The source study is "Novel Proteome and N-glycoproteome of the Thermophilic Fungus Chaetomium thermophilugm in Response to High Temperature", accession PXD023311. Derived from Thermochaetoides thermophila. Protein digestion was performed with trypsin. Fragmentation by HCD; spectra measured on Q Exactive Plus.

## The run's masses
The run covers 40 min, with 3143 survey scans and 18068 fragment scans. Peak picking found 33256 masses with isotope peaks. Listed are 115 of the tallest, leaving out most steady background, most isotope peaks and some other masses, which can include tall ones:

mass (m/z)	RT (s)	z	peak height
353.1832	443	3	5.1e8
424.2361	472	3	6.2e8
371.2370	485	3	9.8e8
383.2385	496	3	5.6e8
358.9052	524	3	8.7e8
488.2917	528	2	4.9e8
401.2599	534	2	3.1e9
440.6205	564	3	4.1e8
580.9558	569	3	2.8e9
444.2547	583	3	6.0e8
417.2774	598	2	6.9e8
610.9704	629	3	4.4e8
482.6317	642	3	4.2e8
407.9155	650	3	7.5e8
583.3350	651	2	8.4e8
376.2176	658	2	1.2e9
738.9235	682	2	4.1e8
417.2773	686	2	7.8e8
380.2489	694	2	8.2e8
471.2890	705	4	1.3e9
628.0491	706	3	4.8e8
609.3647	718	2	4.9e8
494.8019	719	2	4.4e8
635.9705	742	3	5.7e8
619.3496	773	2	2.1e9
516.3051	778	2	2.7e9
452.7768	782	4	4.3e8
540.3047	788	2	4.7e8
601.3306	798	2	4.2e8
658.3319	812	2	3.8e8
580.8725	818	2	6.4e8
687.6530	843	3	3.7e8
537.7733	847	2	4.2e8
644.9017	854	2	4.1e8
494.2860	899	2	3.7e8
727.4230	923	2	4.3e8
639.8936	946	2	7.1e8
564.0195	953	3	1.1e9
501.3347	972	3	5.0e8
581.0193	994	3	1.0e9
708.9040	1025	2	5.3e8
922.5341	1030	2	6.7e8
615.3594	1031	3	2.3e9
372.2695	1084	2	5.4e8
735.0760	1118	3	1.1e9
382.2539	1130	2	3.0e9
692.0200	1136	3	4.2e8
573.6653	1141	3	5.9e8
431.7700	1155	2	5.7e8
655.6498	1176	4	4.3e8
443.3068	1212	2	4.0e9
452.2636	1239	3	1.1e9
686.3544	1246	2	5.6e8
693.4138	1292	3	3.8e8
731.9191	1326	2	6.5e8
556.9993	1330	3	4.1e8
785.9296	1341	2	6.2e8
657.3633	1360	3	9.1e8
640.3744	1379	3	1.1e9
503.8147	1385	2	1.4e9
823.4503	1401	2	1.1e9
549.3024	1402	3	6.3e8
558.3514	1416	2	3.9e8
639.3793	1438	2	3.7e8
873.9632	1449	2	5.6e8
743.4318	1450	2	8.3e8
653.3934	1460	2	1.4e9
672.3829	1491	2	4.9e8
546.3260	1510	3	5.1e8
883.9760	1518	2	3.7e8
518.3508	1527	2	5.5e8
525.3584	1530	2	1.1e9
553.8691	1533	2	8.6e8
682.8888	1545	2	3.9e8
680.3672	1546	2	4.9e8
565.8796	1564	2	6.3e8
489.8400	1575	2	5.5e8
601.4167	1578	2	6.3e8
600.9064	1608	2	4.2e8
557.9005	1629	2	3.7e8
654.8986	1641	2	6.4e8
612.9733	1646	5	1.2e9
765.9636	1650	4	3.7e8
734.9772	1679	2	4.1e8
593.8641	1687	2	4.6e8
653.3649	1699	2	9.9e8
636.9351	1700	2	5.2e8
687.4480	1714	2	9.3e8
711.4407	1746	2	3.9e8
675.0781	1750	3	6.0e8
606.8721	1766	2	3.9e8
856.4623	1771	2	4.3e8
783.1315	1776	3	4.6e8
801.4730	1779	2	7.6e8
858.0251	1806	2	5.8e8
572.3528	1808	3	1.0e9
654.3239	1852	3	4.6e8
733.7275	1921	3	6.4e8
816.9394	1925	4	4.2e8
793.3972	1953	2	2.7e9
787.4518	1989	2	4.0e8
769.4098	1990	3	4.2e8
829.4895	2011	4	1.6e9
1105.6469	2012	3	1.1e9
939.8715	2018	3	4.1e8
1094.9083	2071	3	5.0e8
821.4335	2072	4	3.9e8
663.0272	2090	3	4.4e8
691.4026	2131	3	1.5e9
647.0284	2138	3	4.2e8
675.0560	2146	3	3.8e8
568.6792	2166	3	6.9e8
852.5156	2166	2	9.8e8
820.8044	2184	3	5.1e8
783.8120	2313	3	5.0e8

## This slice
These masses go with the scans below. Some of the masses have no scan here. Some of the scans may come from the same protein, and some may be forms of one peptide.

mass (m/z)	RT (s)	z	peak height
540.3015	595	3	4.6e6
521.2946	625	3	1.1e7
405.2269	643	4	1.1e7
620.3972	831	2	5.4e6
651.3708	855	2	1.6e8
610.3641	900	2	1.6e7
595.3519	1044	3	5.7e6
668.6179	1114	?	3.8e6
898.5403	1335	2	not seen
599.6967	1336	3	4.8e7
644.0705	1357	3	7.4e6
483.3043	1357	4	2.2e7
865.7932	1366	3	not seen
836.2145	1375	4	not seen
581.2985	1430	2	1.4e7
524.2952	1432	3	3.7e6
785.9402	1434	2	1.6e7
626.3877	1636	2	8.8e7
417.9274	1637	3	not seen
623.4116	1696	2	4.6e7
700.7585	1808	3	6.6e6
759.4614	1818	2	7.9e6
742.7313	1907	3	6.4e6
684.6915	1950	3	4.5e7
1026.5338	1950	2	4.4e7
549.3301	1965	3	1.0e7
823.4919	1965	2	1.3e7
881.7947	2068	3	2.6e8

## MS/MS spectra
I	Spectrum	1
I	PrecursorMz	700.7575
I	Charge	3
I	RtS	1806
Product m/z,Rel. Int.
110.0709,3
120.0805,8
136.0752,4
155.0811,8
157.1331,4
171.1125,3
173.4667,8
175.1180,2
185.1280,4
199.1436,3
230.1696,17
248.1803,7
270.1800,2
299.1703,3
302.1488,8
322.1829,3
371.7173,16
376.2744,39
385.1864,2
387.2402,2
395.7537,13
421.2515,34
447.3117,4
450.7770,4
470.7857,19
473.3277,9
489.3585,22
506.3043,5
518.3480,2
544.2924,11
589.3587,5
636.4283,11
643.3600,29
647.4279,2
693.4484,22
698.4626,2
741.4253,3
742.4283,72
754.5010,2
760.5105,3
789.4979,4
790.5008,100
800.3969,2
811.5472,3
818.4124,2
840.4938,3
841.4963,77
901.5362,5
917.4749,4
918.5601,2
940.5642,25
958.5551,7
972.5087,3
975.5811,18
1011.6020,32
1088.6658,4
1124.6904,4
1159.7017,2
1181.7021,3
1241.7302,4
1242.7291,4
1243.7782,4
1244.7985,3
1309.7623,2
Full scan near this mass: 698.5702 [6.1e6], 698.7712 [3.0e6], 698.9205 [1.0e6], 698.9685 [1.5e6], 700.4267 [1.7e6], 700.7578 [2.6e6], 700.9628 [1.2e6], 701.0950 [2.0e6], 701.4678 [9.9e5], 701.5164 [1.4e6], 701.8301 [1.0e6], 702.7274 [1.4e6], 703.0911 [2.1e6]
ID: (tmt)-QADVVVVAIGQPGFIK(tmt) as its M+1 isotope, probability 99%
Ions assigned: 120.0805 -> imm(F) | 155.0811 -> int(PG) | 157.1331 -> int(AI-CO) | 171.1125 -> int(VA) | 185.1280 -> int(AI) | 199.1436 -> int(VV) | 230.1696 -> intact tag | 270.1800 -> int(VVA) | 299.1703 -> int(IGQ) | 302.1488 -> int(PGF) | 376.2744 -> y1 | 387.2402 -> y5-NH3 2+ | 395.7537 -> y5 2+ | 489.3585 -> y2 | 544.2924 -> b3 | 636.4283 -> y3 | 643.3600 -> b4 | 693.4484 -> y4 | 742.4283 -> b5 | 790.5008 -> y5 | 841.4963 -> b6 | 901.5362 -> y6-NH3 | 918.5601 -> y6 | 940.5642 -> b7 | 958.5551 -> y7-NH3 | 975.5811 -> y7 | 1011.6020 -> b8 | 1088.6658 -> y8 | 1124.6904 -> b9 | 1159.7017 -> y9 | 1181.7021 -> b10 | 1309.7623 -> b11

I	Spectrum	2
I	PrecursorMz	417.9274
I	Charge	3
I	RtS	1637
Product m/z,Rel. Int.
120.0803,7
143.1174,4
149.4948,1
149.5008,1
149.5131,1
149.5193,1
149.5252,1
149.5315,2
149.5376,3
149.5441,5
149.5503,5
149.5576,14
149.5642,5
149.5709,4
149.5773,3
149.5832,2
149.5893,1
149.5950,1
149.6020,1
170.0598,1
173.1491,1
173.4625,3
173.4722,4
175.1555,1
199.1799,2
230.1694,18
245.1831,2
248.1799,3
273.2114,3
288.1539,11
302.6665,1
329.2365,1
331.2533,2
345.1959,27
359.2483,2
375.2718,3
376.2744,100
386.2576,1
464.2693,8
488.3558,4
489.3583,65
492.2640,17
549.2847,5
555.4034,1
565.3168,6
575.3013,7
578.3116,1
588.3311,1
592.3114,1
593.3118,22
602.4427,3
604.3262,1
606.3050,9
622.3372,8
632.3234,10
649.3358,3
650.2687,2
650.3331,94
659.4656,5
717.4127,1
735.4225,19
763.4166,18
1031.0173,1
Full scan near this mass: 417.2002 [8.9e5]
ID: (tmt)-DFTGLLK(tmt), probability 99%
Ions assigned: 120.0803 -> imm(F) | 230.1694 -> intact tag | 245.1831 -> y2 2+ | 345.1959 -> b1 | 359.2483 -> y1-NH3 | 376.2744 -> y1 | 464.2693 -> a2 | 489.3583 -> y2 | 492.2640 -> b2 | 565.3168 -> a3 | 575.3013 -> b3-H2O | 593.3118 -> b3 | 602.4427 -> y3 | 622.3372 -> a4 | 632.3234 -> b4-H2O | 650.3331 -> b4 | 659.4656 -> y4 | 735.4225 -> a5 | 763.4166 -> b5

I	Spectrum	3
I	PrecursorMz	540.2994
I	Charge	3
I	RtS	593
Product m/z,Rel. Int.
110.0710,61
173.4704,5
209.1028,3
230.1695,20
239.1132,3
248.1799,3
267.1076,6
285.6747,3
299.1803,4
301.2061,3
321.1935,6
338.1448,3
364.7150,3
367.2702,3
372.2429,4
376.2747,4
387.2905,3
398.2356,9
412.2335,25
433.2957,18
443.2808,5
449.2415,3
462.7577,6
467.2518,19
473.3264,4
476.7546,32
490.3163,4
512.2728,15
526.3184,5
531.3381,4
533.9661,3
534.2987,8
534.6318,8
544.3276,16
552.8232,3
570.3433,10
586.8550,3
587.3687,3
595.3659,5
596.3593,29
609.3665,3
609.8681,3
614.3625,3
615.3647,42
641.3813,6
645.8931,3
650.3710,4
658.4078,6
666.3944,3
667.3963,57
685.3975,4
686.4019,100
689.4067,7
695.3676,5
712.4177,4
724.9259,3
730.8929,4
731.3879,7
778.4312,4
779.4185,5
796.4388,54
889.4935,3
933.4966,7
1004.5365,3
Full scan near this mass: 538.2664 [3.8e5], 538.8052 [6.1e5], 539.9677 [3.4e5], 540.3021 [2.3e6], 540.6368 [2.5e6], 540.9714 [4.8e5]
ID: no peptide assigned

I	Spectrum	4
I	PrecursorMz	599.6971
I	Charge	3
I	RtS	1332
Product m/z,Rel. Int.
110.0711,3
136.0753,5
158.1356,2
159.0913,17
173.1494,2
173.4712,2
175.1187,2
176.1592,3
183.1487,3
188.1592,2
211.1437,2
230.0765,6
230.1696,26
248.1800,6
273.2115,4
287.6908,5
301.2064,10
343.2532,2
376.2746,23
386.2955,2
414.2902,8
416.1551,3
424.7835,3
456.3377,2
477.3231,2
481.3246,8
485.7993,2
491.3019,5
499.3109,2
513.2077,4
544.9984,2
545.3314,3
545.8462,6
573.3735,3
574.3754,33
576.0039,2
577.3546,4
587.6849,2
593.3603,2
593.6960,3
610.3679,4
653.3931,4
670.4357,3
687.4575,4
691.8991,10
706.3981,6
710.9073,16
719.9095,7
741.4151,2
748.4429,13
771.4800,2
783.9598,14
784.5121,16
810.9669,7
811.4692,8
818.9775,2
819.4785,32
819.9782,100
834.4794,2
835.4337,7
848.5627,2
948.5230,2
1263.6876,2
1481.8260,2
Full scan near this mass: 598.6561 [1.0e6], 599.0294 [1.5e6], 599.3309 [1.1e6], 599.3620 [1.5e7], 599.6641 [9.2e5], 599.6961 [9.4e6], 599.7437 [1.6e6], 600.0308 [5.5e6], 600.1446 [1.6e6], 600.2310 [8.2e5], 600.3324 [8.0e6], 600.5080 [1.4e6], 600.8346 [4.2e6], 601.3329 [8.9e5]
ID: (tmt)-ALYEEIK(tmt)DK(tmt) as its M+1 isotope, probability 99%
Ions assigned: 136.0753 -> imm(Y) | 230.1696 -> intact tag | 273.2115 -> a1 | 301.2064 -> b1 | 376.2746 -> y1 | 386.2955 -> a2 | 414.2902 -> b2 | 424.7835 -> y3 2+ | 481.3246 -> y4 2+ | 491.3019 -> y2 | 545.8462 -> y5 2+ | 577.3546 -> b3 | 593.3603 -> p-H2O 3+ | 593.6960 -> p-H2O 3+ isotope | 610.3679 -> y6 2+ | 653.3931 -> b7 2+ | 691.8991 -> y7 2+ | 706.3981 -> b4 | 710.9073 -> b8 2+ | 748.4429 -> y8 2+ | 835.4337 -> b5 | 848.5627 -> y3 | 948.5230 -> b6

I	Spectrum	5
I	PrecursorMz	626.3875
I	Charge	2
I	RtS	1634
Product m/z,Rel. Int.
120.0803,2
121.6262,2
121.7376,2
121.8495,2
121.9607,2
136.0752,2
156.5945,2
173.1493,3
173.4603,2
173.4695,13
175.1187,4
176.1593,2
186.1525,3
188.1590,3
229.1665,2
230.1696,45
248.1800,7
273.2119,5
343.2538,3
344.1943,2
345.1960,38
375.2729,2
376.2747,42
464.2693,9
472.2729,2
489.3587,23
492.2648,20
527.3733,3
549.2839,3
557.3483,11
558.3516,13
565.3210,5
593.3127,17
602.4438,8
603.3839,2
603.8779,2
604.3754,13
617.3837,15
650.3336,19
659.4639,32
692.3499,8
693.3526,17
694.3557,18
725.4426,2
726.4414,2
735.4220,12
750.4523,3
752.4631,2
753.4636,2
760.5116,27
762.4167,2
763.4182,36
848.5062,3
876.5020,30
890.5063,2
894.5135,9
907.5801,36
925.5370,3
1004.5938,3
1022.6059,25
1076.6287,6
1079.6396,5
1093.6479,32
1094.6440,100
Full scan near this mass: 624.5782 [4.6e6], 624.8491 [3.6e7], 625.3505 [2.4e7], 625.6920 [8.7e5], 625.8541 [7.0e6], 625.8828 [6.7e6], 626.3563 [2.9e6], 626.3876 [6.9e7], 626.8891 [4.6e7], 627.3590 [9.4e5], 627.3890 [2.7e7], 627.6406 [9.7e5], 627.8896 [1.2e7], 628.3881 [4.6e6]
Same neutral mass as scan 2, in a different charge state and at about the same time. Recurring here: scan 2's b2, b3, b4, b5, y1, y2, y3 and y4.
ID: (tmt)-DFTGLLK(tmt), probability 99%
Ions assigned: 120.0803 -> imm(F) | 230.1696 -> intact tag | 345.1960 -> b1 | 376.2747 -> y1 | 464.2693 -> a2 | 489.3587 -> y2 | 492.2648 -> b2 | 565.3210 -> a3 | 593.3127 -> b3 | 602.4438 -> y3 | 617.3837 -> p-H2O 2+ | 650.3336 -> b4 | 659.4639 -> y4 | 735.4220 -> a5 | 760.5116 -> y5 | 763.4182 -> b5 | 848.5062 -> a6 | 876.5020 -> b6 | 907.5801 -> y6

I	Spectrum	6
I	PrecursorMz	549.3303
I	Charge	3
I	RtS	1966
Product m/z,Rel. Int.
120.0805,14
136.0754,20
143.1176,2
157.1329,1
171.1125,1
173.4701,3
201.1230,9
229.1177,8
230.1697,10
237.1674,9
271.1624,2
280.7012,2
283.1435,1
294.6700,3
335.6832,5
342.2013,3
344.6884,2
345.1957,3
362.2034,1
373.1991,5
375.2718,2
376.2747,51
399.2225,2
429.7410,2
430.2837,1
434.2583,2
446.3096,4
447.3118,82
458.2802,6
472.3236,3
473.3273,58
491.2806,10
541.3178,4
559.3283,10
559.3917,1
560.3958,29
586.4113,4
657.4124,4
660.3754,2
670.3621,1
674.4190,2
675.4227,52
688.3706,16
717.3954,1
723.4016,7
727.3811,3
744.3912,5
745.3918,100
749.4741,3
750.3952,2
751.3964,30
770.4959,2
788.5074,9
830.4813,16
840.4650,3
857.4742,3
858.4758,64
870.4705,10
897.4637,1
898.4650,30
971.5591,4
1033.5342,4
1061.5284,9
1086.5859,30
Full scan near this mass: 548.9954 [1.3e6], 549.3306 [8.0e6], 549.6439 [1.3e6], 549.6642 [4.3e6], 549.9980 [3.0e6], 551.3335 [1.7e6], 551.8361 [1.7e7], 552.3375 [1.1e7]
ID: (tmt)-DLTEGLLDLAK(tmt), probability 99%
Ions assigned: 143.1176 -> int(GL-CO) | 171.1125 -> int(GL) | 201.1230 -> int(LD-CO) | 229.1177 -> int(LD) | 230.1697 -> intact tag | 280.7012 -> y3 2+ | 342.2013 -> int(LLD) | 345.1957 -> b1 | 376.2747 -> y1 | 399.2225 -> int(GLLD) | 430.2837 -> a2 | 447.3118 -> y2 | 458.2802 -> b2 | 541.3178 -> b3-H2O | 559.3283 -> b3 | 560.3958 -> y3 | 657.4124 -> y4-H2O | 660.3754 -> a4 | 670.3621 -> b4-H2O | 675.4227 -> y4 | 688.3706 -> b4 | 717.3954 -> a5 | 727.3811 -> b5-H2O | 745.3918 -> b5 | 770.4959 -> y5-H2O | 788.5074 -> y5 | 830.4813 -> a6 | 840.4650 -> b6-H2O | 858.4758 -> b6 | 971.5591 -> b7 | 1086.5859 -> b8

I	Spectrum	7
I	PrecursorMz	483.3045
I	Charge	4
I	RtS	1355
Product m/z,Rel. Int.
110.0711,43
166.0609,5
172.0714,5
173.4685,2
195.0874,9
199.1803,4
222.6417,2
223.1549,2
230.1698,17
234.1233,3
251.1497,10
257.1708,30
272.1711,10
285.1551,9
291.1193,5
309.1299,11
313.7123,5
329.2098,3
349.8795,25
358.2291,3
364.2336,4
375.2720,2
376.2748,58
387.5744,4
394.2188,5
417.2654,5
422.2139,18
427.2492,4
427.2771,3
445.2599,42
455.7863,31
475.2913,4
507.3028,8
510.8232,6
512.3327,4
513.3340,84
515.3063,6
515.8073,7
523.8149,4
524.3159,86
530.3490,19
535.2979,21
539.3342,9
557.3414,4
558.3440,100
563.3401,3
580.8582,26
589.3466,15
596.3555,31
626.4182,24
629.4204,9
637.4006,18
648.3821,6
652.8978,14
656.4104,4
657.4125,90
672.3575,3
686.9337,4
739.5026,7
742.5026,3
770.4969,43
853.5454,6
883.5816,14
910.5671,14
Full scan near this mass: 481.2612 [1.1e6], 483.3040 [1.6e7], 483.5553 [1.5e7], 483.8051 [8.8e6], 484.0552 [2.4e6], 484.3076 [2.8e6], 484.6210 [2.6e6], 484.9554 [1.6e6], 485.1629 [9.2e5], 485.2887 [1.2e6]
ID: (tmt)-AGSLVLIHGNLLHK(tmt), probability 99%
Ions assigned: 110.0711 -> imm(H) | 172.0714 -> int(GN) | 195.0874 -> int(HG) | 223.1549 -> int(IH-CO) | 230.1698 -> intact tag | 251.1497 -> int(IH) | 257.1708 -> y2 2+ | 285.1551 -> int(GNL) | 309.1299 -> int(HGN) | 313.7123 -> y3 2+ | 349.8795 -> y7 3+ | 358.2291 -> b2 | 364.2336 -> int(LIH) | 376.2748 -> y1 | 387.5744 -> y8 3+ | 417.2654 -> a3 | 422.2139 -> int(IHGN) | 427.2492 -> b3-H2O | 427.2771 -> y5 2+ | 445.2599 -> b3 | 455.7863 -> y6 2+ | 510.8232 -> b8 2+ | 513.3340 -> y2 | 515.8073 -> y7-NH3 2+ | 524.3159 -> y7 2+ | 530.3490 -> a4 | 539.3342 -> b9 2+ | 558.3440 -> b4 | 580.8582 -> y8 2+ | 596.3555 -> b10 2+ | 626.4182 -> y3 | 629.4204 -> a5 | 637.4006 -> y9 2+ | 652.8978 -> b11 2+ | 657.4125 -> b5 | 686.9337 -> y10 2+ | 739.5026 -> y4 | 742.5026 -> a6 | 770.4969 -> b6 | 853.5454 -> y5 | 883.5816 -> b7 | 910.5671 -> y6

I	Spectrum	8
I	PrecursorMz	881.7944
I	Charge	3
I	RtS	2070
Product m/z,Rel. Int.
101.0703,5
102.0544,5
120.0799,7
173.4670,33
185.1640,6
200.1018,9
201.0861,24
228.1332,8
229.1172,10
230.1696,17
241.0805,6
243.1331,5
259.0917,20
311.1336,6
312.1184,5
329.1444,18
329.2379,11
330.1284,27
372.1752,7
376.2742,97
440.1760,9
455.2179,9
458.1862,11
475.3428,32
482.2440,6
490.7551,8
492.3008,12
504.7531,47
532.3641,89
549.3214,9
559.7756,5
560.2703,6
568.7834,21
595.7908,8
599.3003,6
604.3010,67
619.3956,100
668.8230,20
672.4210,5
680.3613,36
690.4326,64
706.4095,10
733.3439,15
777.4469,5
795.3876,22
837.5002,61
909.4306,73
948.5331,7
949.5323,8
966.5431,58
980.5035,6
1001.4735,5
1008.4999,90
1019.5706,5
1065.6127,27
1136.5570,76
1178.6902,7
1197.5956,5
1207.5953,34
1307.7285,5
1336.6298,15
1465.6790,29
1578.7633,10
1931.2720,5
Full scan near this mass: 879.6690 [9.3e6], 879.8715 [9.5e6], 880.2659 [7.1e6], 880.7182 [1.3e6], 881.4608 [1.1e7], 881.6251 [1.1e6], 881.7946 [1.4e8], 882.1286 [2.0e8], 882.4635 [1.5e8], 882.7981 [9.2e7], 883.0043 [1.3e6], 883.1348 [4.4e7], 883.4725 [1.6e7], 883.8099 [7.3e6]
ID: unassigned

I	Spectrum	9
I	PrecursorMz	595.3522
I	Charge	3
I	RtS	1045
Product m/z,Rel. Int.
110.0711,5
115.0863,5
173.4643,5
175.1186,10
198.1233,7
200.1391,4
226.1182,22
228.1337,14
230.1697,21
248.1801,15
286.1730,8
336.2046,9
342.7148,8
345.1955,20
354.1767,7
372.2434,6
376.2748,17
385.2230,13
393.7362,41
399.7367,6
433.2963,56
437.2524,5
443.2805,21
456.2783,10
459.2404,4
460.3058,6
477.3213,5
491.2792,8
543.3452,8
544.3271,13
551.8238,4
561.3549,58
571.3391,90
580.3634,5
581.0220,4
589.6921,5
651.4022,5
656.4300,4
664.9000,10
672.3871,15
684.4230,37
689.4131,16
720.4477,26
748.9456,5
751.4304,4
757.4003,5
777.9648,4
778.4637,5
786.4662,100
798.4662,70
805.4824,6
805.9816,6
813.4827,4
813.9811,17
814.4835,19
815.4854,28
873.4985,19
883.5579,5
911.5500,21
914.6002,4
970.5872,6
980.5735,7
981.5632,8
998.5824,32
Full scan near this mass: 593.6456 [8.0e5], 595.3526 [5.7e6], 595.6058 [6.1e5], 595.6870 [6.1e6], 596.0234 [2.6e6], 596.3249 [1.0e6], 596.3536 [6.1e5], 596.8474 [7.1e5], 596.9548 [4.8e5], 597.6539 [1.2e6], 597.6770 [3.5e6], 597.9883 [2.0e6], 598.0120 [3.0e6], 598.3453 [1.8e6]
ID: (tmt)-AAAQINLSPQQGK(tmt), probability 99%
Ions assigned: 198.1233 -> int(PQ-CO) | 200.1391 -> int(IN-CO) | 226.1182 -> int(PQ) | 228.1337 -> int(IN) | 230.1697 -> intact tag | 354.1767 -> int(PQQ) | 372.2434 -> b2 | 376.2748 -> y1 | 385.2230 -> y5-NH3 2+ | 393.7362 -> y5 2+ | 433.2963 -> y2 | 437.2524 -> y6 2+ | 443.2805 -> b3 | 543.3452 -> y3-H2O | 544.3271 -> y3-NH3 | 561.3549 -> y3 | 571.3391 -> b4 | 656.4300 -> a5 | 672.3871 -> y4-NH3 | 684.4230 -> b5 | 689.4131 -> y4 | 786.4662 -> y5 | 798.4662 -> b6 | 873.4985 -> y6 | 883.5579 -> a7 | 911.5500 -> b7 | 970.5872 -> a8 | 980.5735 -> b8-H2O | 981.5632 -> b8-NH3 | 998.5824 -> b8

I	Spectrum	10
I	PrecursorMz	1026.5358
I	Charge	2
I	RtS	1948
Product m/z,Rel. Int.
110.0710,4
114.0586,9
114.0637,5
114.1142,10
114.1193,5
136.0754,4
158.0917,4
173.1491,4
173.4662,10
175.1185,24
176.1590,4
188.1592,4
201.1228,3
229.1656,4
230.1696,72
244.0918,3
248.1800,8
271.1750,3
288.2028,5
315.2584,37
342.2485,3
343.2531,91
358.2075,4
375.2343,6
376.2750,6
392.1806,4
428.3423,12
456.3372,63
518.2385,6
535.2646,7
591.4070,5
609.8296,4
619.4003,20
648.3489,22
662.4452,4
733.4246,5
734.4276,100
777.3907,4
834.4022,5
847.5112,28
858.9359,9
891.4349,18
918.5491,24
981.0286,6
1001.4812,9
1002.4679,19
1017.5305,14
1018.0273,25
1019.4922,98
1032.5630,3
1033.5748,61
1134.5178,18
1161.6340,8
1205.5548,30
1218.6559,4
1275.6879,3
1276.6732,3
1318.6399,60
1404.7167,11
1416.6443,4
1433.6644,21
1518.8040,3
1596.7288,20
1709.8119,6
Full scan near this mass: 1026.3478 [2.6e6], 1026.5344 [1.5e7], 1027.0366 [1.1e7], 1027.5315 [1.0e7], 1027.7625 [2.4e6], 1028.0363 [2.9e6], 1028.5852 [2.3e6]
ID: (tmt)-LIYDLADQGGELC(cam)SLR, probability 99%
Ions assigned: 136.0754 -> imm(Y) | 158.0917 -> y1-NH3 | 175.1185 -> y1 | 201.1228 -> int(SL) | 230.1696 -> intact tag | 244.0918 -> int(DQ) | 271.1750 -> y2-NH3 | 288.2028 -> y2 | 315.2584 -> a1 | 343.2531 -> b1 | 358.2075 -> y3-NH3 | 375.2343 -> y3 | 392.1806 -> int(IYD) | 428.3423 -> a2 | 456.3372 -> b2 | 518.2385 -> y4-NH3 | 535.2646 -> y4 | 591.4070 -> a3 | 619.4003 -> b3 | 648.3489 -> y5 | 734.4276 -> b4 | 777.3907 -> y6 | 847.5112 -> b5 | 891.4349 -> y8 | 918.5491 -> b6 | 1001.4812 -> y9-H2O | 1002.4679 -> y9-NH3 | 1017.5305 -> p-H2O 2+ | 1018.0273 -> p-NH3 2+ | 1019.4922 -> y9 | 1033.5748 -> b7 | 1134.5178 -> y10 | 1161.6340 -> b8 | 1205.5548 -> y11 | 1218.6559 -> b9 | 1318.6399 -> y12 | 1404.7167 -> b11 | 1416.6443 -> y13-NH3 | 1433.6644 -> y13 | 1596.7288 -> y14 | 1709.8119 -> y15

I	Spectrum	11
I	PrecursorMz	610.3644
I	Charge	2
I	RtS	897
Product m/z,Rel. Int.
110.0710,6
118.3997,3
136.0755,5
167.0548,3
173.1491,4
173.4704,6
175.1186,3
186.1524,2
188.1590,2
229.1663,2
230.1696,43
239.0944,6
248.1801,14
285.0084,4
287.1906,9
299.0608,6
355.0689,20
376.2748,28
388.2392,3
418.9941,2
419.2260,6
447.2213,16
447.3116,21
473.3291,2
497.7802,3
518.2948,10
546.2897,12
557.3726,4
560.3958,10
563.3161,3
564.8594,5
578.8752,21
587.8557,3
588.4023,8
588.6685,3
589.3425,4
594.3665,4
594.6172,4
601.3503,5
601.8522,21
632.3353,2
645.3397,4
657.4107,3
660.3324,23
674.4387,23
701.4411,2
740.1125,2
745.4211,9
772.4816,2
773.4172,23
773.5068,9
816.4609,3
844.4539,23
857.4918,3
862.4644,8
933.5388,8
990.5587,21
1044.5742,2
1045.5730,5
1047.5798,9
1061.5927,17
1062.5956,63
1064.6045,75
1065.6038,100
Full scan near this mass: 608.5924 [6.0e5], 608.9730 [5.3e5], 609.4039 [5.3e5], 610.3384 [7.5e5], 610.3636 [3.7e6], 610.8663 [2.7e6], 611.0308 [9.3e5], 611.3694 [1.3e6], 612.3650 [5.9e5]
ID: (tmt)-GC(cam)VNLAK(tmt), probability 99%
Ions assigned: 230.1696 -> intact tag | 287.1906 -> b1 | 376.2748 -> y1 | 419.2260 -> a2 | 447.2213 -> b2 | 447.3116 -> y2 | 518.2948 -> a3 | 546.2897 -> b3 | 560.3958 -> y3 | 601.8522 -> p-NH3 2+ | 632.3353 -> a4 | 657.4107 -> y4-NH3 | 660.3324 -> b4 | 674.4387 -> y4 | 745.4211 -> a5 | 773.4172 -> b5 | 773.5068 -> y5 | 816.4609 -> a6 | 844.4539 -> b6 | 933.5388 -> y6

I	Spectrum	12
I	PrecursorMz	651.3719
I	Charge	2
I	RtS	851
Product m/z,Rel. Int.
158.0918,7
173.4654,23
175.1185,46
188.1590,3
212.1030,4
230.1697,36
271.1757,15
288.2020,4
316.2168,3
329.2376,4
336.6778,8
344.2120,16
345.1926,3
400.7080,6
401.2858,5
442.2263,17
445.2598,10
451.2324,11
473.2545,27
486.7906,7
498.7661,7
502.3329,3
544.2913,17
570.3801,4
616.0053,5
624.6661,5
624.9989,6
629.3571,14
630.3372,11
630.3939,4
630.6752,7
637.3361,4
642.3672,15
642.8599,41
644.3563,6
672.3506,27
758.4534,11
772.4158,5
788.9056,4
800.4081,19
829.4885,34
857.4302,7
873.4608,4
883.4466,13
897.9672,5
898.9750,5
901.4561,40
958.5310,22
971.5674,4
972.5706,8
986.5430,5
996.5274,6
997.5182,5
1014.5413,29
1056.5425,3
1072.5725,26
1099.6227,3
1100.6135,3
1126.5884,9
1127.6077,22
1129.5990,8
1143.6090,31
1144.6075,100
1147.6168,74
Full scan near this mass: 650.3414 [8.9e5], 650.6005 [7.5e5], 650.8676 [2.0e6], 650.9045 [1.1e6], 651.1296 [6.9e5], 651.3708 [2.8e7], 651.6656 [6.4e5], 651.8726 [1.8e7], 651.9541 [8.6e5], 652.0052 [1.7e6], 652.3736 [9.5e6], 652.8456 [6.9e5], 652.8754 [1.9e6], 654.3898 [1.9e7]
ID: (tmt)-NEAQQTLLR, probability 99%
Ions assigned: 158.0918 -> y1-NH3 | 175.1185 -> y1 | 230.1697 -> intact tag | 271.1757 -> y2-NH3 | 288.2020 -> y2 | 316.2168 -> a1 | 344.2120 -> b1 | 401.2858 -> y3 | 445.2598 -> a2 | 473.2545 -> b2 | 502.3329 -> y4 | 544.2913 -> b3 | 630.3939 -> y5 | 642.3672 -> p-H2O 2+ | 642.8599 -> p-NH3 2+ | 644.3563 -> a4 | 672.3506 -> b4 | 758.4534 -> y6 | 772.4158 -> a5 | 800.4081 -> b5 | 829.4885 -> y7 | 873.4608 -> a6 | 883.4466 -> b6-H2O | 901.4561 -> b6 | 958.5310 -> y8 | 986.5430 -> a7 | 996.5274 -> b7-H2O | 997.5182 -> b7-NH3 | 1014.5413 -> b7

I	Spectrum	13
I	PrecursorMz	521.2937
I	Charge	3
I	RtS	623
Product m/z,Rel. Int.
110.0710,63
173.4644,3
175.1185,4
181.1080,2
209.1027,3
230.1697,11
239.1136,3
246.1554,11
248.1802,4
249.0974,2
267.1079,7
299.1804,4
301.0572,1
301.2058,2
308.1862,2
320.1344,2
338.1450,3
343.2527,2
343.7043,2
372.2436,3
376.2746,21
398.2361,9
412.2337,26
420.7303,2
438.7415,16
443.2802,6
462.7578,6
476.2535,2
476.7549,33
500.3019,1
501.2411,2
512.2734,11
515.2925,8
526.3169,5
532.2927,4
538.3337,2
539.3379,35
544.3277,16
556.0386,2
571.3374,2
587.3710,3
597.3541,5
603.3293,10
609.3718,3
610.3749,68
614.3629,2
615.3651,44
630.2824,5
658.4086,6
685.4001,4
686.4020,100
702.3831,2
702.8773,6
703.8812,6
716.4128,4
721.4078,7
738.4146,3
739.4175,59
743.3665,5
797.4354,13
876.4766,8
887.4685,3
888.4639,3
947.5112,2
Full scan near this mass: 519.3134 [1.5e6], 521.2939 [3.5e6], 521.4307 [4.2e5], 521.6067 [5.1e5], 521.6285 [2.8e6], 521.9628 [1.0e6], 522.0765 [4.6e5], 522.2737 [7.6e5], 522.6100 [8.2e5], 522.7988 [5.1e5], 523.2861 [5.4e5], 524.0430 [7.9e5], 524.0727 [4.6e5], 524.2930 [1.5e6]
ID: (tmt)-AAATAAHEAYK(tmt), probability 99%
Ions assigned: 110.0710 -> imm(H) | 181.1080 -> int(AH-CO) | 209.1027 -> int(AH) | 230.1697 -> intact tag | 239.1136 -> int(HE-CO) | 249.0974 -> int(HE-H2O) | 267.1079 -> int(HE) | 301.2058 -> b1 | 320.1344 -> int(AHE-H2O) | 338.1450 -> int(AHE) | 372.2436 -> b2 | 376.2746 -> y1 | 412.2337 -> b7 2+ | 438.7415 -> y5 2+ | 443.2802 -> b3 | 476.7549 -> b8 2+ | 512.2734 -> b9 2+ | 515.2925 -> p-H2O 3+ | 526.3169 -> b4-H2O | 539.3379 -> y2 | 544.3277 -> b4 | 587.3710 -> a5 | 597.3541 -> b5-H2O | 610.3749 -> y3 | 615.3651 -> b5 | 658.4086 -> a6 | 686.4020 -> b6 | 721.4078 -> y4-H2O | 739.4175 -> y4 | 876.4766 -> y5 | 947.5112 -> y6

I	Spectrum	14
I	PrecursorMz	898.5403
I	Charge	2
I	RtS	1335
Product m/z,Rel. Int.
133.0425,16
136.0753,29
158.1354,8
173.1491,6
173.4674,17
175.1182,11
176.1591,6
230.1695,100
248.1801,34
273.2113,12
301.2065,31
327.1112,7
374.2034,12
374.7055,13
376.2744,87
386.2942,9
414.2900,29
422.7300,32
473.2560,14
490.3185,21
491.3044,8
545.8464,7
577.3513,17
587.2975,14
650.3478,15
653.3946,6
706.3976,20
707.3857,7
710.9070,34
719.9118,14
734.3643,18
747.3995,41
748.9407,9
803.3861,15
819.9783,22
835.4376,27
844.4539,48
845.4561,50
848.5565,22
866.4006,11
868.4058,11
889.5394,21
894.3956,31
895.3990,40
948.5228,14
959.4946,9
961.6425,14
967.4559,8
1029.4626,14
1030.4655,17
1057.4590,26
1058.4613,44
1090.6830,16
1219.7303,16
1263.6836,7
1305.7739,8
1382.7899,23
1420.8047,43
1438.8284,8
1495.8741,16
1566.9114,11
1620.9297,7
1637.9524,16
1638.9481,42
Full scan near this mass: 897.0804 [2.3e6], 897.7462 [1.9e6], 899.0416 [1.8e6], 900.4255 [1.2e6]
ID: (tmt)-ALYEEIK(tmt)DK(tmt), probability 99%
Ions assigned: 136.0753 -> imm(Y) | 230.1695 -> intact tag | 273.2113 -> a1 | 301.2065 -> b1 | 376.2744 -> y1 | 386.2942 -> a2 | 414.2900 -> b2 | 491.3044 -> y2 | 545.8464 -> y5 2+ | 577.3513 -> b3 | 653.3946 -> b7 2+ | 706.3976 -> b4 | 710.9070 -> b8 2+ | 835.4376 -> b5 | 848.5565 -> y3 | 889.5394 -> p-H2O 2+ | 948.5228 -> b6 | 961.6425 -> y4 | 1090.6830 -> y5 | 1219.7303 -> y6 | 1305.7739 -> b7 | 1382.7899 -> y7 | 1420.8047 -> b8 | 1495.8741 -> y8

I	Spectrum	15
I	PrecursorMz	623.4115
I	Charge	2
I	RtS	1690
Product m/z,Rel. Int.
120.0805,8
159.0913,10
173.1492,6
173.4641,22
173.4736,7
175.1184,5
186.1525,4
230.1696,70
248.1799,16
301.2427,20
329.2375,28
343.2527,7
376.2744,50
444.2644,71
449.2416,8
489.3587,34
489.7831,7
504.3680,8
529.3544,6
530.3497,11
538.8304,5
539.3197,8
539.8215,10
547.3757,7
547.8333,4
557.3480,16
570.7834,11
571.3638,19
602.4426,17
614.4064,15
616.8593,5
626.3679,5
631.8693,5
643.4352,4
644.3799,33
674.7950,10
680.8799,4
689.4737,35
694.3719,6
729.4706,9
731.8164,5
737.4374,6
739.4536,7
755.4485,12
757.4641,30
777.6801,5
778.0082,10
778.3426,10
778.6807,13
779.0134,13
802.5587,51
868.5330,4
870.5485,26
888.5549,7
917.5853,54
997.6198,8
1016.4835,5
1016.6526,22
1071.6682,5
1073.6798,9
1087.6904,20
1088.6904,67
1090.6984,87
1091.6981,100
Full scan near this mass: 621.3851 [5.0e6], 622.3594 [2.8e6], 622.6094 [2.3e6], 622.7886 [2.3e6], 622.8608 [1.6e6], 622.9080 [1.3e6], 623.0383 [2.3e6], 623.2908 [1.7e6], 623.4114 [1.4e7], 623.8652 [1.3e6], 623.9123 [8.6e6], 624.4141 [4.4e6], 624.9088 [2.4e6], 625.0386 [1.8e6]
ID: (tmt)-VDLSILK(tmt), probability 99%
Ions assigned: 230.1696 -> intact tag | 301.2427 -> a1 | 329.2375 -> b1 | 376.2744 -> y1 | 444.2644 -> b2 | 489.3587 -> y2 | 529.3544 -> a3 | 557.3480 -> b3 | 602.4426 -> y3 | 614.4064 -> p-H2O 2+ | 626.3679 -> b4-H2O | 644.3799 -> b4 | 689.4737 -> y4 | 729.4706 -> a5 | 739.4536 -> b5-H2O | 757.4641 -> b5 | 802.5587 -> y5 | 870.5485 -> b6 | 917.5853 -> y6

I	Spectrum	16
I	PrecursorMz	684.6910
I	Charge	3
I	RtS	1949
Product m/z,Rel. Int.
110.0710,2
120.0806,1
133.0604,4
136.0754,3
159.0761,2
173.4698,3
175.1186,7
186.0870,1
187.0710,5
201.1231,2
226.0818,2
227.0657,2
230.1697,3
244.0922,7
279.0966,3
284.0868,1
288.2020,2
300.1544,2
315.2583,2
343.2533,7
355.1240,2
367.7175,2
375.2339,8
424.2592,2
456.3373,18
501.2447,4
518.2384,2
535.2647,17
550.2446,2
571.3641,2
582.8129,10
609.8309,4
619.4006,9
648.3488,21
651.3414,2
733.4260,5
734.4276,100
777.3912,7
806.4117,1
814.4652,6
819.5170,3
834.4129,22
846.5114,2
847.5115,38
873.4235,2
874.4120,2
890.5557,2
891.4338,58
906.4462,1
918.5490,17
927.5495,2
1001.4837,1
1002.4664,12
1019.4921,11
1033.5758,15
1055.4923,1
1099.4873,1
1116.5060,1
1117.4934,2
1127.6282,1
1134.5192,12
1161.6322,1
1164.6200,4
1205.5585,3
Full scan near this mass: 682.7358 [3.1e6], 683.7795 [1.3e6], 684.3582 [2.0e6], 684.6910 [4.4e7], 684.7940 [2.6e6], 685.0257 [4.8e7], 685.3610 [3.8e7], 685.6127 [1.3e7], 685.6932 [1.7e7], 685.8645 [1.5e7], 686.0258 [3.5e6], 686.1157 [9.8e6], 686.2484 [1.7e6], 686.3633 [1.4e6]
Same neutral mass as scan 10, at another charge and at about the same time. Shared peaks include scan 10's y3, y4, y5, y6, y8, y9, y10 and y11.
ID: (tmt)-LIYDLADQGGELC(cam)SLR, probability 99%
Ions assigned: 136.0754 -> imm(Y) | 159.0761 -> int(AD-CO) | 175.1186 -> y1 | 186.0870 -> int(QG) | 187.0710 -> int(AD) | 201.1231 -> int(SL) | 230.1697 -> intact tag | 244.0922 -> int(DQ) | 279.0966 -> int(YD) | 288.2020 -> y2 | 300.1544 -> int(DLA) | 315.2583 -> a1 | 343.2533 -> b1 | 375.2339 -> y3 | 456.3373 -> b2 | 501.2447 -> y9-H2O 2+ | 518.2384 -> y4-NH3 | 535.2647 -> y4 | 619.4006 -> b3 | 648.3488 -> y5 | 734.4276 -> b4 | 777.3912 -> y6 | 819.5170 -> a5 | 834.4129 -> y7 | 847.5115 -> b5 | 873.4235 -> y8-H2O | 874.4120 -> y8-NH3 | 890.5557 -> a6 | 891.4338 -> y8 | 918.5490 -> b6 | 1001.4837 -> y9-H2O | 1002.4664 -> y9-NH3 | 1019.4921 -> y9 | 1033.5758 -> b7 | 1116.5060 -> y10-H2O | 1117.4934 -> y10-NH3 | 1134.5192 -> y10 | 1161.6322 -> b8 | 1205.5585 -> y11

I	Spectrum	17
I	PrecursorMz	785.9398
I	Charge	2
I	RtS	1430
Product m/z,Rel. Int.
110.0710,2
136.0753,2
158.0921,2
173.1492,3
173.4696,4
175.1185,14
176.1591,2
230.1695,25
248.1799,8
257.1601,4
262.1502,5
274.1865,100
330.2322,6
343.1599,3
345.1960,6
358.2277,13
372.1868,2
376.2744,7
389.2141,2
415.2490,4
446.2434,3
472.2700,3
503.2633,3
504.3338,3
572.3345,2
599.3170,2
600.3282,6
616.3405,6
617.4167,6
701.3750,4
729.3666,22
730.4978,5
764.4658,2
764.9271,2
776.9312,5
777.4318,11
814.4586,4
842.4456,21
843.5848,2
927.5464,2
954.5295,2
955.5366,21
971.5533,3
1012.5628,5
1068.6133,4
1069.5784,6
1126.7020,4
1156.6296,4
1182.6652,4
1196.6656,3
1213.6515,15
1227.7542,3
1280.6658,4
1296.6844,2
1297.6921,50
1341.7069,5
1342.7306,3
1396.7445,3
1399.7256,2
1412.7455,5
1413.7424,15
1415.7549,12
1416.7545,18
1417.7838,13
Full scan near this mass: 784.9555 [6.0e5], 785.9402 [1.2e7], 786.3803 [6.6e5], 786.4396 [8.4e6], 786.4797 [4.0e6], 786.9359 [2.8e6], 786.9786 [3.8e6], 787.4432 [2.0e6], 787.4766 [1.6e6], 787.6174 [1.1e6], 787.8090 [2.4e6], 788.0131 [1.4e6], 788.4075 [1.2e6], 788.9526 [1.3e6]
ID: (tmt)-QGGQELLGGLDVR, probability 99%
Ions assigned: 158.0921 -> y1-NH3 | 175.1185 -> y1 | 230.1695 -> intact tag | 257.1601 -> y2-NH3 | 274.1865 -> y2 | 330.2322 -> a1 | 343.1599 -> int(GGLD) | 358.2277 -> b1 | 372.1868 -> y3-NH3 | 389.2141 -> y3 | 415.2490 -> b2 | 472.2700 -> b3 | 572.3345 -> a4 | 599.3170 -> y6-NH3 | 600.3282 -> b4 | 616.3405 -> y6 | 701.3750 -> a5 | 729.3666 -> b5 | 776.9312 -> p-H2O 2+ | 777.4318 -> p-NH3 2+ | 927.5464 -> a7 | 954.5295 -> y9-NH3 | 955.5366 -> b7 | 971.5533 -> y9 | 1012.5628 -> b8 | 1069.5784 -> b9 | 1156.6296 -> y11 | 1182.6652 -> b10 | 1213.6515 -> y12 | 1280.6658 -> b11-NH3 | 1297.6921 -> b11
Probably mixed in: (tmt)-DTGPEIILQK(tmt) (2+, m/z 786.48): 376.2744 -> y1 | 446.2434 -> b2 | 503.2633 -> b3 | 504.3338 -> y2 | 617.4167 -> y3 | 730.4978 -> y4 | 842.4456 -> b6 | 843.5848 -> y5 | 1068.6133 -> b8 | 1126.7020 -> y8 | 1196.6656 -> b9 | 1227.7542 -> y9

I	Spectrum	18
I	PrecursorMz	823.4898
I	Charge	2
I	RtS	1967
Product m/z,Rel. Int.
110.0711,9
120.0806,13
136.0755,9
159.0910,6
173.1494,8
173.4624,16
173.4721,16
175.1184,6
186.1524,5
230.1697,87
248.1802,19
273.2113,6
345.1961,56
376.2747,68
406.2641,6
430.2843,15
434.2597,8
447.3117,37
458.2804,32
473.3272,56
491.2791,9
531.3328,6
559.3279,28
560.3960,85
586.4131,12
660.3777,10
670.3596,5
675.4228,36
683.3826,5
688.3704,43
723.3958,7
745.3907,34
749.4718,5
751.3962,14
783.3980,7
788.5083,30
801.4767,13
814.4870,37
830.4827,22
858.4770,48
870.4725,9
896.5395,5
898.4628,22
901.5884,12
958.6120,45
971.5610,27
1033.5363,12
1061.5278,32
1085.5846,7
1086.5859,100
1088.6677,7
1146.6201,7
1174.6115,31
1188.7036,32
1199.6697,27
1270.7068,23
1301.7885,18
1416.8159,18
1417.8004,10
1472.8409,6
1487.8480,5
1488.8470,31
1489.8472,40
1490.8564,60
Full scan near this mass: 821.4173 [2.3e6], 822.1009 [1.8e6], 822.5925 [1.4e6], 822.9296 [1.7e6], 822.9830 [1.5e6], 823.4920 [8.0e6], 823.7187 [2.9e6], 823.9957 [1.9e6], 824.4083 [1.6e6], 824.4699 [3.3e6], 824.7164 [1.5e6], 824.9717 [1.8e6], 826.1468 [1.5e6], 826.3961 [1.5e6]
Same neutral mass as scan 6, at another charge and at about the same time. Shared peaks include that scan's b6, b7, b8, y1, y2, y3, y4 and y5.
ID: (tmt)-DLTEGLLDLAK(tmt), probability 99%
Ions assigned: 230.1697 -> intact tag | 345.1961 -> b1 | 376.2747 -> y1 | 430.2843 -> a2 | 447.3117 -> y2 | 458.2804 -> b2 | 531.3328 -> a3 | 559.3279 -> b3 | 560.3960 -> y3 | 660.3777 -> a4 | 670.3596 -> b4-H2O | 675.4228 -> y4 | 688.3704 -> b4 | 745.3907 -> b5 | 788.5083 -> y5 | 814.4870 -> p-H2O 2+ | 830.4827 -> a6 | 858.4770 -> b6 | 901.5884 -> y6 | 958.6120 -> y7 | 971.5610 -> b7 | 1086.5859 -> b8 | 1188.7036 -> y9 | 1199.6697 -> b9 | 1270.7068 -> b10 | 1301.7885 -> y10
Probably mixed in: (tmt)-GFGPYFYLPK(tmt) (2+, m/z 823.97): 434.2597 -> b2 | 473.3272 -> y2 | 491.2791 -> b3 | 586.4131 -> y3 | 749.4718 -> y4 | 751.3962 -> b5 | 896.5395 -> y5 | 898.4628 -> b6 | 1061.5278 -> b7 | 1174.6115 -> b8

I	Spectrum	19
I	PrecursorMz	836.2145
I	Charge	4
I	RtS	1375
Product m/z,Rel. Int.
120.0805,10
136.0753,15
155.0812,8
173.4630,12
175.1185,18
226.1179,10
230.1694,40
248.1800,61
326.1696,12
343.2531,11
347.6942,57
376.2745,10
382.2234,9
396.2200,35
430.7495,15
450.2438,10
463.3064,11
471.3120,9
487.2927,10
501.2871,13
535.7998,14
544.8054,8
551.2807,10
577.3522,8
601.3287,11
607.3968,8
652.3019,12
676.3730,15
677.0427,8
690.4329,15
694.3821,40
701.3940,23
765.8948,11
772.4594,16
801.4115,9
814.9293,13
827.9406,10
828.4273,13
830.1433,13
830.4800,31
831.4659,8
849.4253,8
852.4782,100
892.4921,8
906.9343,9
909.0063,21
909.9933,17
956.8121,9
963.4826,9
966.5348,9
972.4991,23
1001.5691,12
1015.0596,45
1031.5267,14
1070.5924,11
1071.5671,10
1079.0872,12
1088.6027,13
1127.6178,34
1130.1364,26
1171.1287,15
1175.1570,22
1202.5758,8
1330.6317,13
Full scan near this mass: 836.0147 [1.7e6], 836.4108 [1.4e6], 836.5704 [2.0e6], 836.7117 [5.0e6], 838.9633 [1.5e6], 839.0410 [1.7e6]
ID: (tmt)-VH(cam)GGGPPISPGAPLDPVYK(tmt)EENVEVLR, probability 35%
Ions assigned: 136.0753 -> imm(Y) | 155.0812 -> int(GP) | 175.1185 -> y1 | 226.1179 -> int(PGA) | 230.1694 -> intact tag | 326.1696 -> int(PLD) | 347.6942 -> b5 2+ | 396.2200 -> b6 2+ | 501.2871 -> b8 2+ | 535.7998 -> b9-H2O 2+ | 544.8054 -> b9 2+ | 551.2807 -> int(PGAPLD) | 676.3730 -> b5-H2O | 677.0427 -> y15 3+ | 694.3821 -> b5 | 852.4782 -> y12 2+ | 909.9933 -> y13 2+ | 966.5348 -> y14 2+ | 1001.5691 -> b8 | 1015.0596 -> y15 2+ | 1070.5924 -> b9-H2O | 1079.0872 -> y17 2+ | 1088.6027 -> b9 | 1127.6178 -> y18 2+ | 1171.1287 -> y19 2+

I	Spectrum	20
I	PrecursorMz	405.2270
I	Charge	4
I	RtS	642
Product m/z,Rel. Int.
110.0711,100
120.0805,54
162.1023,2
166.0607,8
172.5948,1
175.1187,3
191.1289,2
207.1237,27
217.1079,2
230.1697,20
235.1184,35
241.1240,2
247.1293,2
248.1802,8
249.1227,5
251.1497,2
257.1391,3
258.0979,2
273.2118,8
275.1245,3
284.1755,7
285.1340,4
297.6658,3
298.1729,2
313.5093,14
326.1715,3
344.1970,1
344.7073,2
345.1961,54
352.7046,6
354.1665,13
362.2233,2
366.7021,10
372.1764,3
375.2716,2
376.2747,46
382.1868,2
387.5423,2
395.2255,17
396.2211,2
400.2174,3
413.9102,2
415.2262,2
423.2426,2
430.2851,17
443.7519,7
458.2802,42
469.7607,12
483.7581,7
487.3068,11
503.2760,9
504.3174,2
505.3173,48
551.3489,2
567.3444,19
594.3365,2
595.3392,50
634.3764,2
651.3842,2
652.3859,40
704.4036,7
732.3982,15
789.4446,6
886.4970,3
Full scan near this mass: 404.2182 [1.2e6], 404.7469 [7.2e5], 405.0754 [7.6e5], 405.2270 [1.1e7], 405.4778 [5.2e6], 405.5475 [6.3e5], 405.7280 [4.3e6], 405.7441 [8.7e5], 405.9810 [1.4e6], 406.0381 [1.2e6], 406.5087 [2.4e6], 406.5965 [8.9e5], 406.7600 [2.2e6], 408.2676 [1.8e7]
ID: (tmt)-DLHHPHFEK(tmt), probability 99%
Ions assigned: 110.0711 -> imm(H) | 120.0805 -> imm(F) | 207.1237 -> int(HP-CO) | 230.1697 -> intact tag | 235.1184 -> int(HP) | 247.1293 -> int(HH-CO) | 251.1497 -> int(LH) | 257.1391 -> int(HF-CO) | 275.1245 -> int(HH) | 285.1340 -> int(HF) | 298.1729 -> b3 2+ | 345.1961 -> b1 | 366.7021 -> b4 2+ | 372.1764 -> int(HHP) | 376.2747 -> y1 | 382.1868 -> int(PHF) | 387.5423 -> y7 3+ | 395.2255 -> y4 2+ | 415.2262 -> b5 2+ | 430.2851 -> a2 | 443.7519 -> y5 2+ | 458.2802 -> b2 | 483.7581 -> b6 2+ | 487.3068 -> y2-H2O | 503.2760 -> y6-H2O 2+ | 505.3173 -> y2 | 567.3444 -> a3 | 595.3392 -> b3 | 634.3764 -> y3-H2O | 652.3859 -> y3 | 704.4036 -> a4 | 732.3982 -> b4 | 789.4446 -> y4 | 886.4970 -> y5

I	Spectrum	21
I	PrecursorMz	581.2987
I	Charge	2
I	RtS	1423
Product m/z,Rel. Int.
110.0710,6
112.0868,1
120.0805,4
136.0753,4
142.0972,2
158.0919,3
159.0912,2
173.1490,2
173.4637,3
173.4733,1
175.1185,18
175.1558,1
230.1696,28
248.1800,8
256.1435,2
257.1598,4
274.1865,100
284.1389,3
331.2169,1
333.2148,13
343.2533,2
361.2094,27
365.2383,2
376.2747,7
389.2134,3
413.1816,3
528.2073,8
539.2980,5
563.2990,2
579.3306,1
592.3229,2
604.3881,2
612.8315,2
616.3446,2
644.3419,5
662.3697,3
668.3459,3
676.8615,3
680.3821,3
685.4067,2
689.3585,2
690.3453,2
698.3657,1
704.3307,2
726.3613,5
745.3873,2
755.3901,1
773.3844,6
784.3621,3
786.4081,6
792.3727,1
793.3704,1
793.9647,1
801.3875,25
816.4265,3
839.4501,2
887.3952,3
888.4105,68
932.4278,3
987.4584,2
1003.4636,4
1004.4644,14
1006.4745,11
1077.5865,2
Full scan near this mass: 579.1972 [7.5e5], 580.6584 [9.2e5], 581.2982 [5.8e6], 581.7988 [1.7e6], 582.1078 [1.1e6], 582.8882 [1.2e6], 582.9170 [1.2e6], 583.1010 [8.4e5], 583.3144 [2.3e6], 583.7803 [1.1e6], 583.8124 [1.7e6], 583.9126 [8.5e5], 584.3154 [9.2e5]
ID: (tmt)-MPWEDVR, probability 99%
Ions assigned: 112.0868 -> imm(R-NH3) | 158.0919 -> y1-NH3 | 159.0912 -> imm(W) | 175.1185 -> y1 | 230.1696 -> intact tag | 256.1435 -> int(PW-CO) | 257.1598 -> y2-NH3 | 274.1865 -> y2 | 284.1389 -> int(PW) | 333.2148 -> a1 | 361.2094 -> b1 | 389.2134 -> y3 | 413.1816 -> int(PWE) | 528.2073 -> int(PWED) | 616.3446 -> a3 | 644.3419 -> b3 | 704.3307 -> y5 | 745.3873 -> a4 | 773.3844 -> b4 | 784.3621 -> y6-NH3 | 801.3875 -> y6 | 888.4105 -> b5

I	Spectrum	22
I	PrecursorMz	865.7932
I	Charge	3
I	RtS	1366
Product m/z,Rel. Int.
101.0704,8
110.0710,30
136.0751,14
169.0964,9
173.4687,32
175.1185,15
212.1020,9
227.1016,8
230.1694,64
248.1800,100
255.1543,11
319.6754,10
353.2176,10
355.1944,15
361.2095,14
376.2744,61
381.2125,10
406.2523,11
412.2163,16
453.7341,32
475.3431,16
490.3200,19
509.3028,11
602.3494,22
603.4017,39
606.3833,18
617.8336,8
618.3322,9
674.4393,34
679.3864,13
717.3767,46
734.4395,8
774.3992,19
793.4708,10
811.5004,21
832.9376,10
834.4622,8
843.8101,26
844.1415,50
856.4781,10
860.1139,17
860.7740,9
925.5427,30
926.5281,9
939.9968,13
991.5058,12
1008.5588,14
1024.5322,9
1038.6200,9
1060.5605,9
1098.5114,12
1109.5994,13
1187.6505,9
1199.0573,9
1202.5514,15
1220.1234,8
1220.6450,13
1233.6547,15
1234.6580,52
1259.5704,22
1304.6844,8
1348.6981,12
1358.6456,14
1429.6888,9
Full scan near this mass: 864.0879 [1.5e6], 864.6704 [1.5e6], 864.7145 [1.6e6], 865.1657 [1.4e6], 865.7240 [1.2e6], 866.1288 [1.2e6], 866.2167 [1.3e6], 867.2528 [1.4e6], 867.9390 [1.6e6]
ID: no reliable match

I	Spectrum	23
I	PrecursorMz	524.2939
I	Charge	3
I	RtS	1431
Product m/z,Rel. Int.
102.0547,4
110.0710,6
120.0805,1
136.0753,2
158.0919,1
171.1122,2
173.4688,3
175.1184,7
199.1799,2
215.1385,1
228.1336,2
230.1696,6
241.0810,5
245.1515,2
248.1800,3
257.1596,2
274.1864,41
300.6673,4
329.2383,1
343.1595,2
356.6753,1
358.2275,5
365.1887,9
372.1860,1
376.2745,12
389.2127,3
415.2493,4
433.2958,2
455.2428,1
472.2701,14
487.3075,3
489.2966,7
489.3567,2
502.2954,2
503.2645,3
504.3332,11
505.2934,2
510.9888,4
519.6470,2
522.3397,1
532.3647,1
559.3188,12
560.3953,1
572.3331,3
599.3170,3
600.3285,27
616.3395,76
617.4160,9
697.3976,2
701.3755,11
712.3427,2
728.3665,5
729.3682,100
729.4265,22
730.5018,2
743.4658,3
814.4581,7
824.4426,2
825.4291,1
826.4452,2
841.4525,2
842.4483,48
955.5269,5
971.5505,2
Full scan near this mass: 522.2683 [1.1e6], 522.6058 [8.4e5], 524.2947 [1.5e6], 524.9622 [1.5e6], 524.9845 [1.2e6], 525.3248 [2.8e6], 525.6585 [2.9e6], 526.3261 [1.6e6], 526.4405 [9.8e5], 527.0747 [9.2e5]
Same neutral mass as scan 17, in a different charge state and at about the same time. Recurring here: that scan's b3, b4, b5, y1, y2, y3, y6 and y9.
ID: (tmt)-QGGQELLGGLDVR, probability 99%
Ions assigned: 102.0547 -> imm(E) | 158.0919 -> y1-NH3 | 171.1122 -> int(LG) | 175.1184 -> y1 | 228.1336 -> int(LGG) | 230.1696 -> intact tag | 257.1596 -> y2-NH3 | 274.1864 -> y2 | 343.1595 -> int(GGLD) | 358.2275 -> b1 | 372.1860 -> y3-NH3 | 389.2127 -> y3 | 415.2493 -> b2 | 455.2428 -> b3-NH3 | 472.2701 -> b3 | 502.2954 -> y4 | 559.3188 -> y5 | 572.3331 -> a4 | 599.3170 -> y6-NH3 | 600.3285 -> b4 | 616.3395 -> y6 | 701.3755 -> a5 | 712.3427 -> b5-NH3 | 729.3682 -> b5 | 729.4265 -> y7 | 814.4581 -> a6 | 824.4426 -> b6-H2O | 825.4291 -> b6-NH3 | 842.4483 -> b6 | 971.5505 -> y9
Probably mixed in: (tmt)-DTGPEIILQK(tmt) (3+, m/z 524.65): 376.2745 -> y1 | 503.2645 -> b3 | 504.3332 -> y2 | 617.4160 -> y3 | 730.5018 -> y4 | 955.5269 -> b7

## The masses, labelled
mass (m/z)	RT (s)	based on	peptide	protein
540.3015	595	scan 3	unknown	-
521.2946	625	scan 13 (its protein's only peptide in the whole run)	(tmt)-AAATAAHEAYK(tmt)	14-3-3 domain-containing protein (G0SBN0) (rests on one peptide)
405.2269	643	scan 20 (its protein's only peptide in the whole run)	(tmt)-DLHHPHFEK(tmt)	Pantothenate kinase-like protein (G0S1P5) (rests on one peptide)
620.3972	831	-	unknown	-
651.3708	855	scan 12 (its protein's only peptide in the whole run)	(tmt)-NEAQQTLLR	DUF2433 domain-containing protein (G0S8V0) (rests on one peptide)
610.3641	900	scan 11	(tmt)-GC(cam)VNLAK(tmt)	C-1-tetrahydrofolate synthase, cytoplasmic (G0S9H4)
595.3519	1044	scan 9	(tmt)-AAAQINLSPQQGK(tmt)	glutaminase (G0S7W0)
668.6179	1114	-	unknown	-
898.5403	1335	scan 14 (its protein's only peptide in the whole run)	(tmt)-ALYEEIK(tmt)DK(tmt)	Adenosine 5'-monophosphoramidase HNT1 (G0S2K6) (rests on one peptide)
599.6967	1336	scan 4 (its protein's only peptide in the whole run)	(tmt)-ALYEEIK(tmt)DK(tmt) as its M+1 isotope	Adenosine 5'-monophosphoramidase HNT1 (G0S2K6) (rests on one peptide)
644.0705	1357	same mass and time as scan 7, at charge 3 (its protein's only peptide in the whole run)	(tmt)-AGSLVLIHGNLLHK(tmt)	Uncharacterized protein (G0SE38) (rests on one peptide)
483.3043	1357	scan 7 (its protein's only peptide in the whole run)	(tmt)-AGSLVLIHGNLLHK(tmt)	Uncharacterized protein (G0SE38) (rests on one peptide)
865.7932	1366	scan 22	unknown	-
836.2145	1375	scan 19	(tmt)-VH(cam)GGGPPISPGAPLDPVYK(tmt)EENVEVLR (only a guess)	C-1-tetrahydrofolate synthase, cytoplasmic (G0S9H4), if the peptide is right
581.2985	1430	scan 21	(tmt)-MPWEDVR	Histidine--tRNA ligase, mitochondrial (G0SCM8)
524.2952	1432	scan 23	(tmt)-QGGQELLGGLDVR	glutaminase (G0S7W0)
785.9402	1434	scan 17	(tmt)-QGGQELLGGLDVR	glutaminase (G0S7W0)
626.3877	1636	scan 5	(tmt)-DFTGLLK(tmt)	Histidine--tRNA ligase, mitochondrial (G0SCM8)
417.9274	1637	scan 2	(tmt)-DFTGLLK(tmt)	Histidine--tRNA ligase, mitochondrial (G0SCM8)
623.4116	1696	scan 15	(tmt)-VDLSILK(tmt)	C-1-tetrahydrofolate synthase, cytoplasmic (G0S9H4)
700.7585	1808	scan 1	(tmt)-QADVVVVAIGQPGFIK(tmt) as its M+1 isotope	C-1-tetrahydrofolate synthase, cytoplasmic (G0S9H4)
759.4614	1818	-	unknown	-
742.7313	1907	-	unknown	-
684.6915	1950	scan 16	(tmt)-LIYDLADQGGELC(cam)SLR	Histidine--tRNA ligase, mitochondrial (G0SCM8)
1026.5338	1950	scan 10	(tmt)-LIYDLADQGGELC(cam)SLR	Histidine--tRNA ligase, mitochondrial (G0SCM8)
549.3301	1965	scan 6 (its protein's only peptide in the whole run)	(tmt)-DLTEGLLDLAK(tmt)	Nucleosome assembly protein (G0SFA2) (rests on one peptide)
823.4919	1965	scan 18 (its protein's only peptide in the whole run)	(tmt)-DLTEGLLDLAK(tmt)	Nucleosome assembly protein (G0SFA2) (rests on one peptide)
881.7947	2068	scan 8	unknown	-

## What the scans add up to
- Scans 1, 11 and 15: 3 peptides of C-1-tetrahydrofolate synthase, cytoplasmic (CTHT_0045900, G0S9H4, Chaetomium thermophilum). These scans cover residues 339-354, 484-490 and 872-878 of its 1074 residues. Scan 19 may belong here too.
- Scans 2, 5, 10, 16 and 21: 3 peptides of Histidine--tRNA ligase, mitochondrial (CTHT_0057790, G0SCM8, Chaetomium thermophilum). These scans cover residues 63-78, 196-202 and 395-401 of its 520 residues.
- Scans 9, 17 and 23: 2 peptides of glutaminase (CTHT_0037180, G0S7W0, Chaetomium thermophilum). These scans cover residues 26-38 and 112-124 of its 216 residues.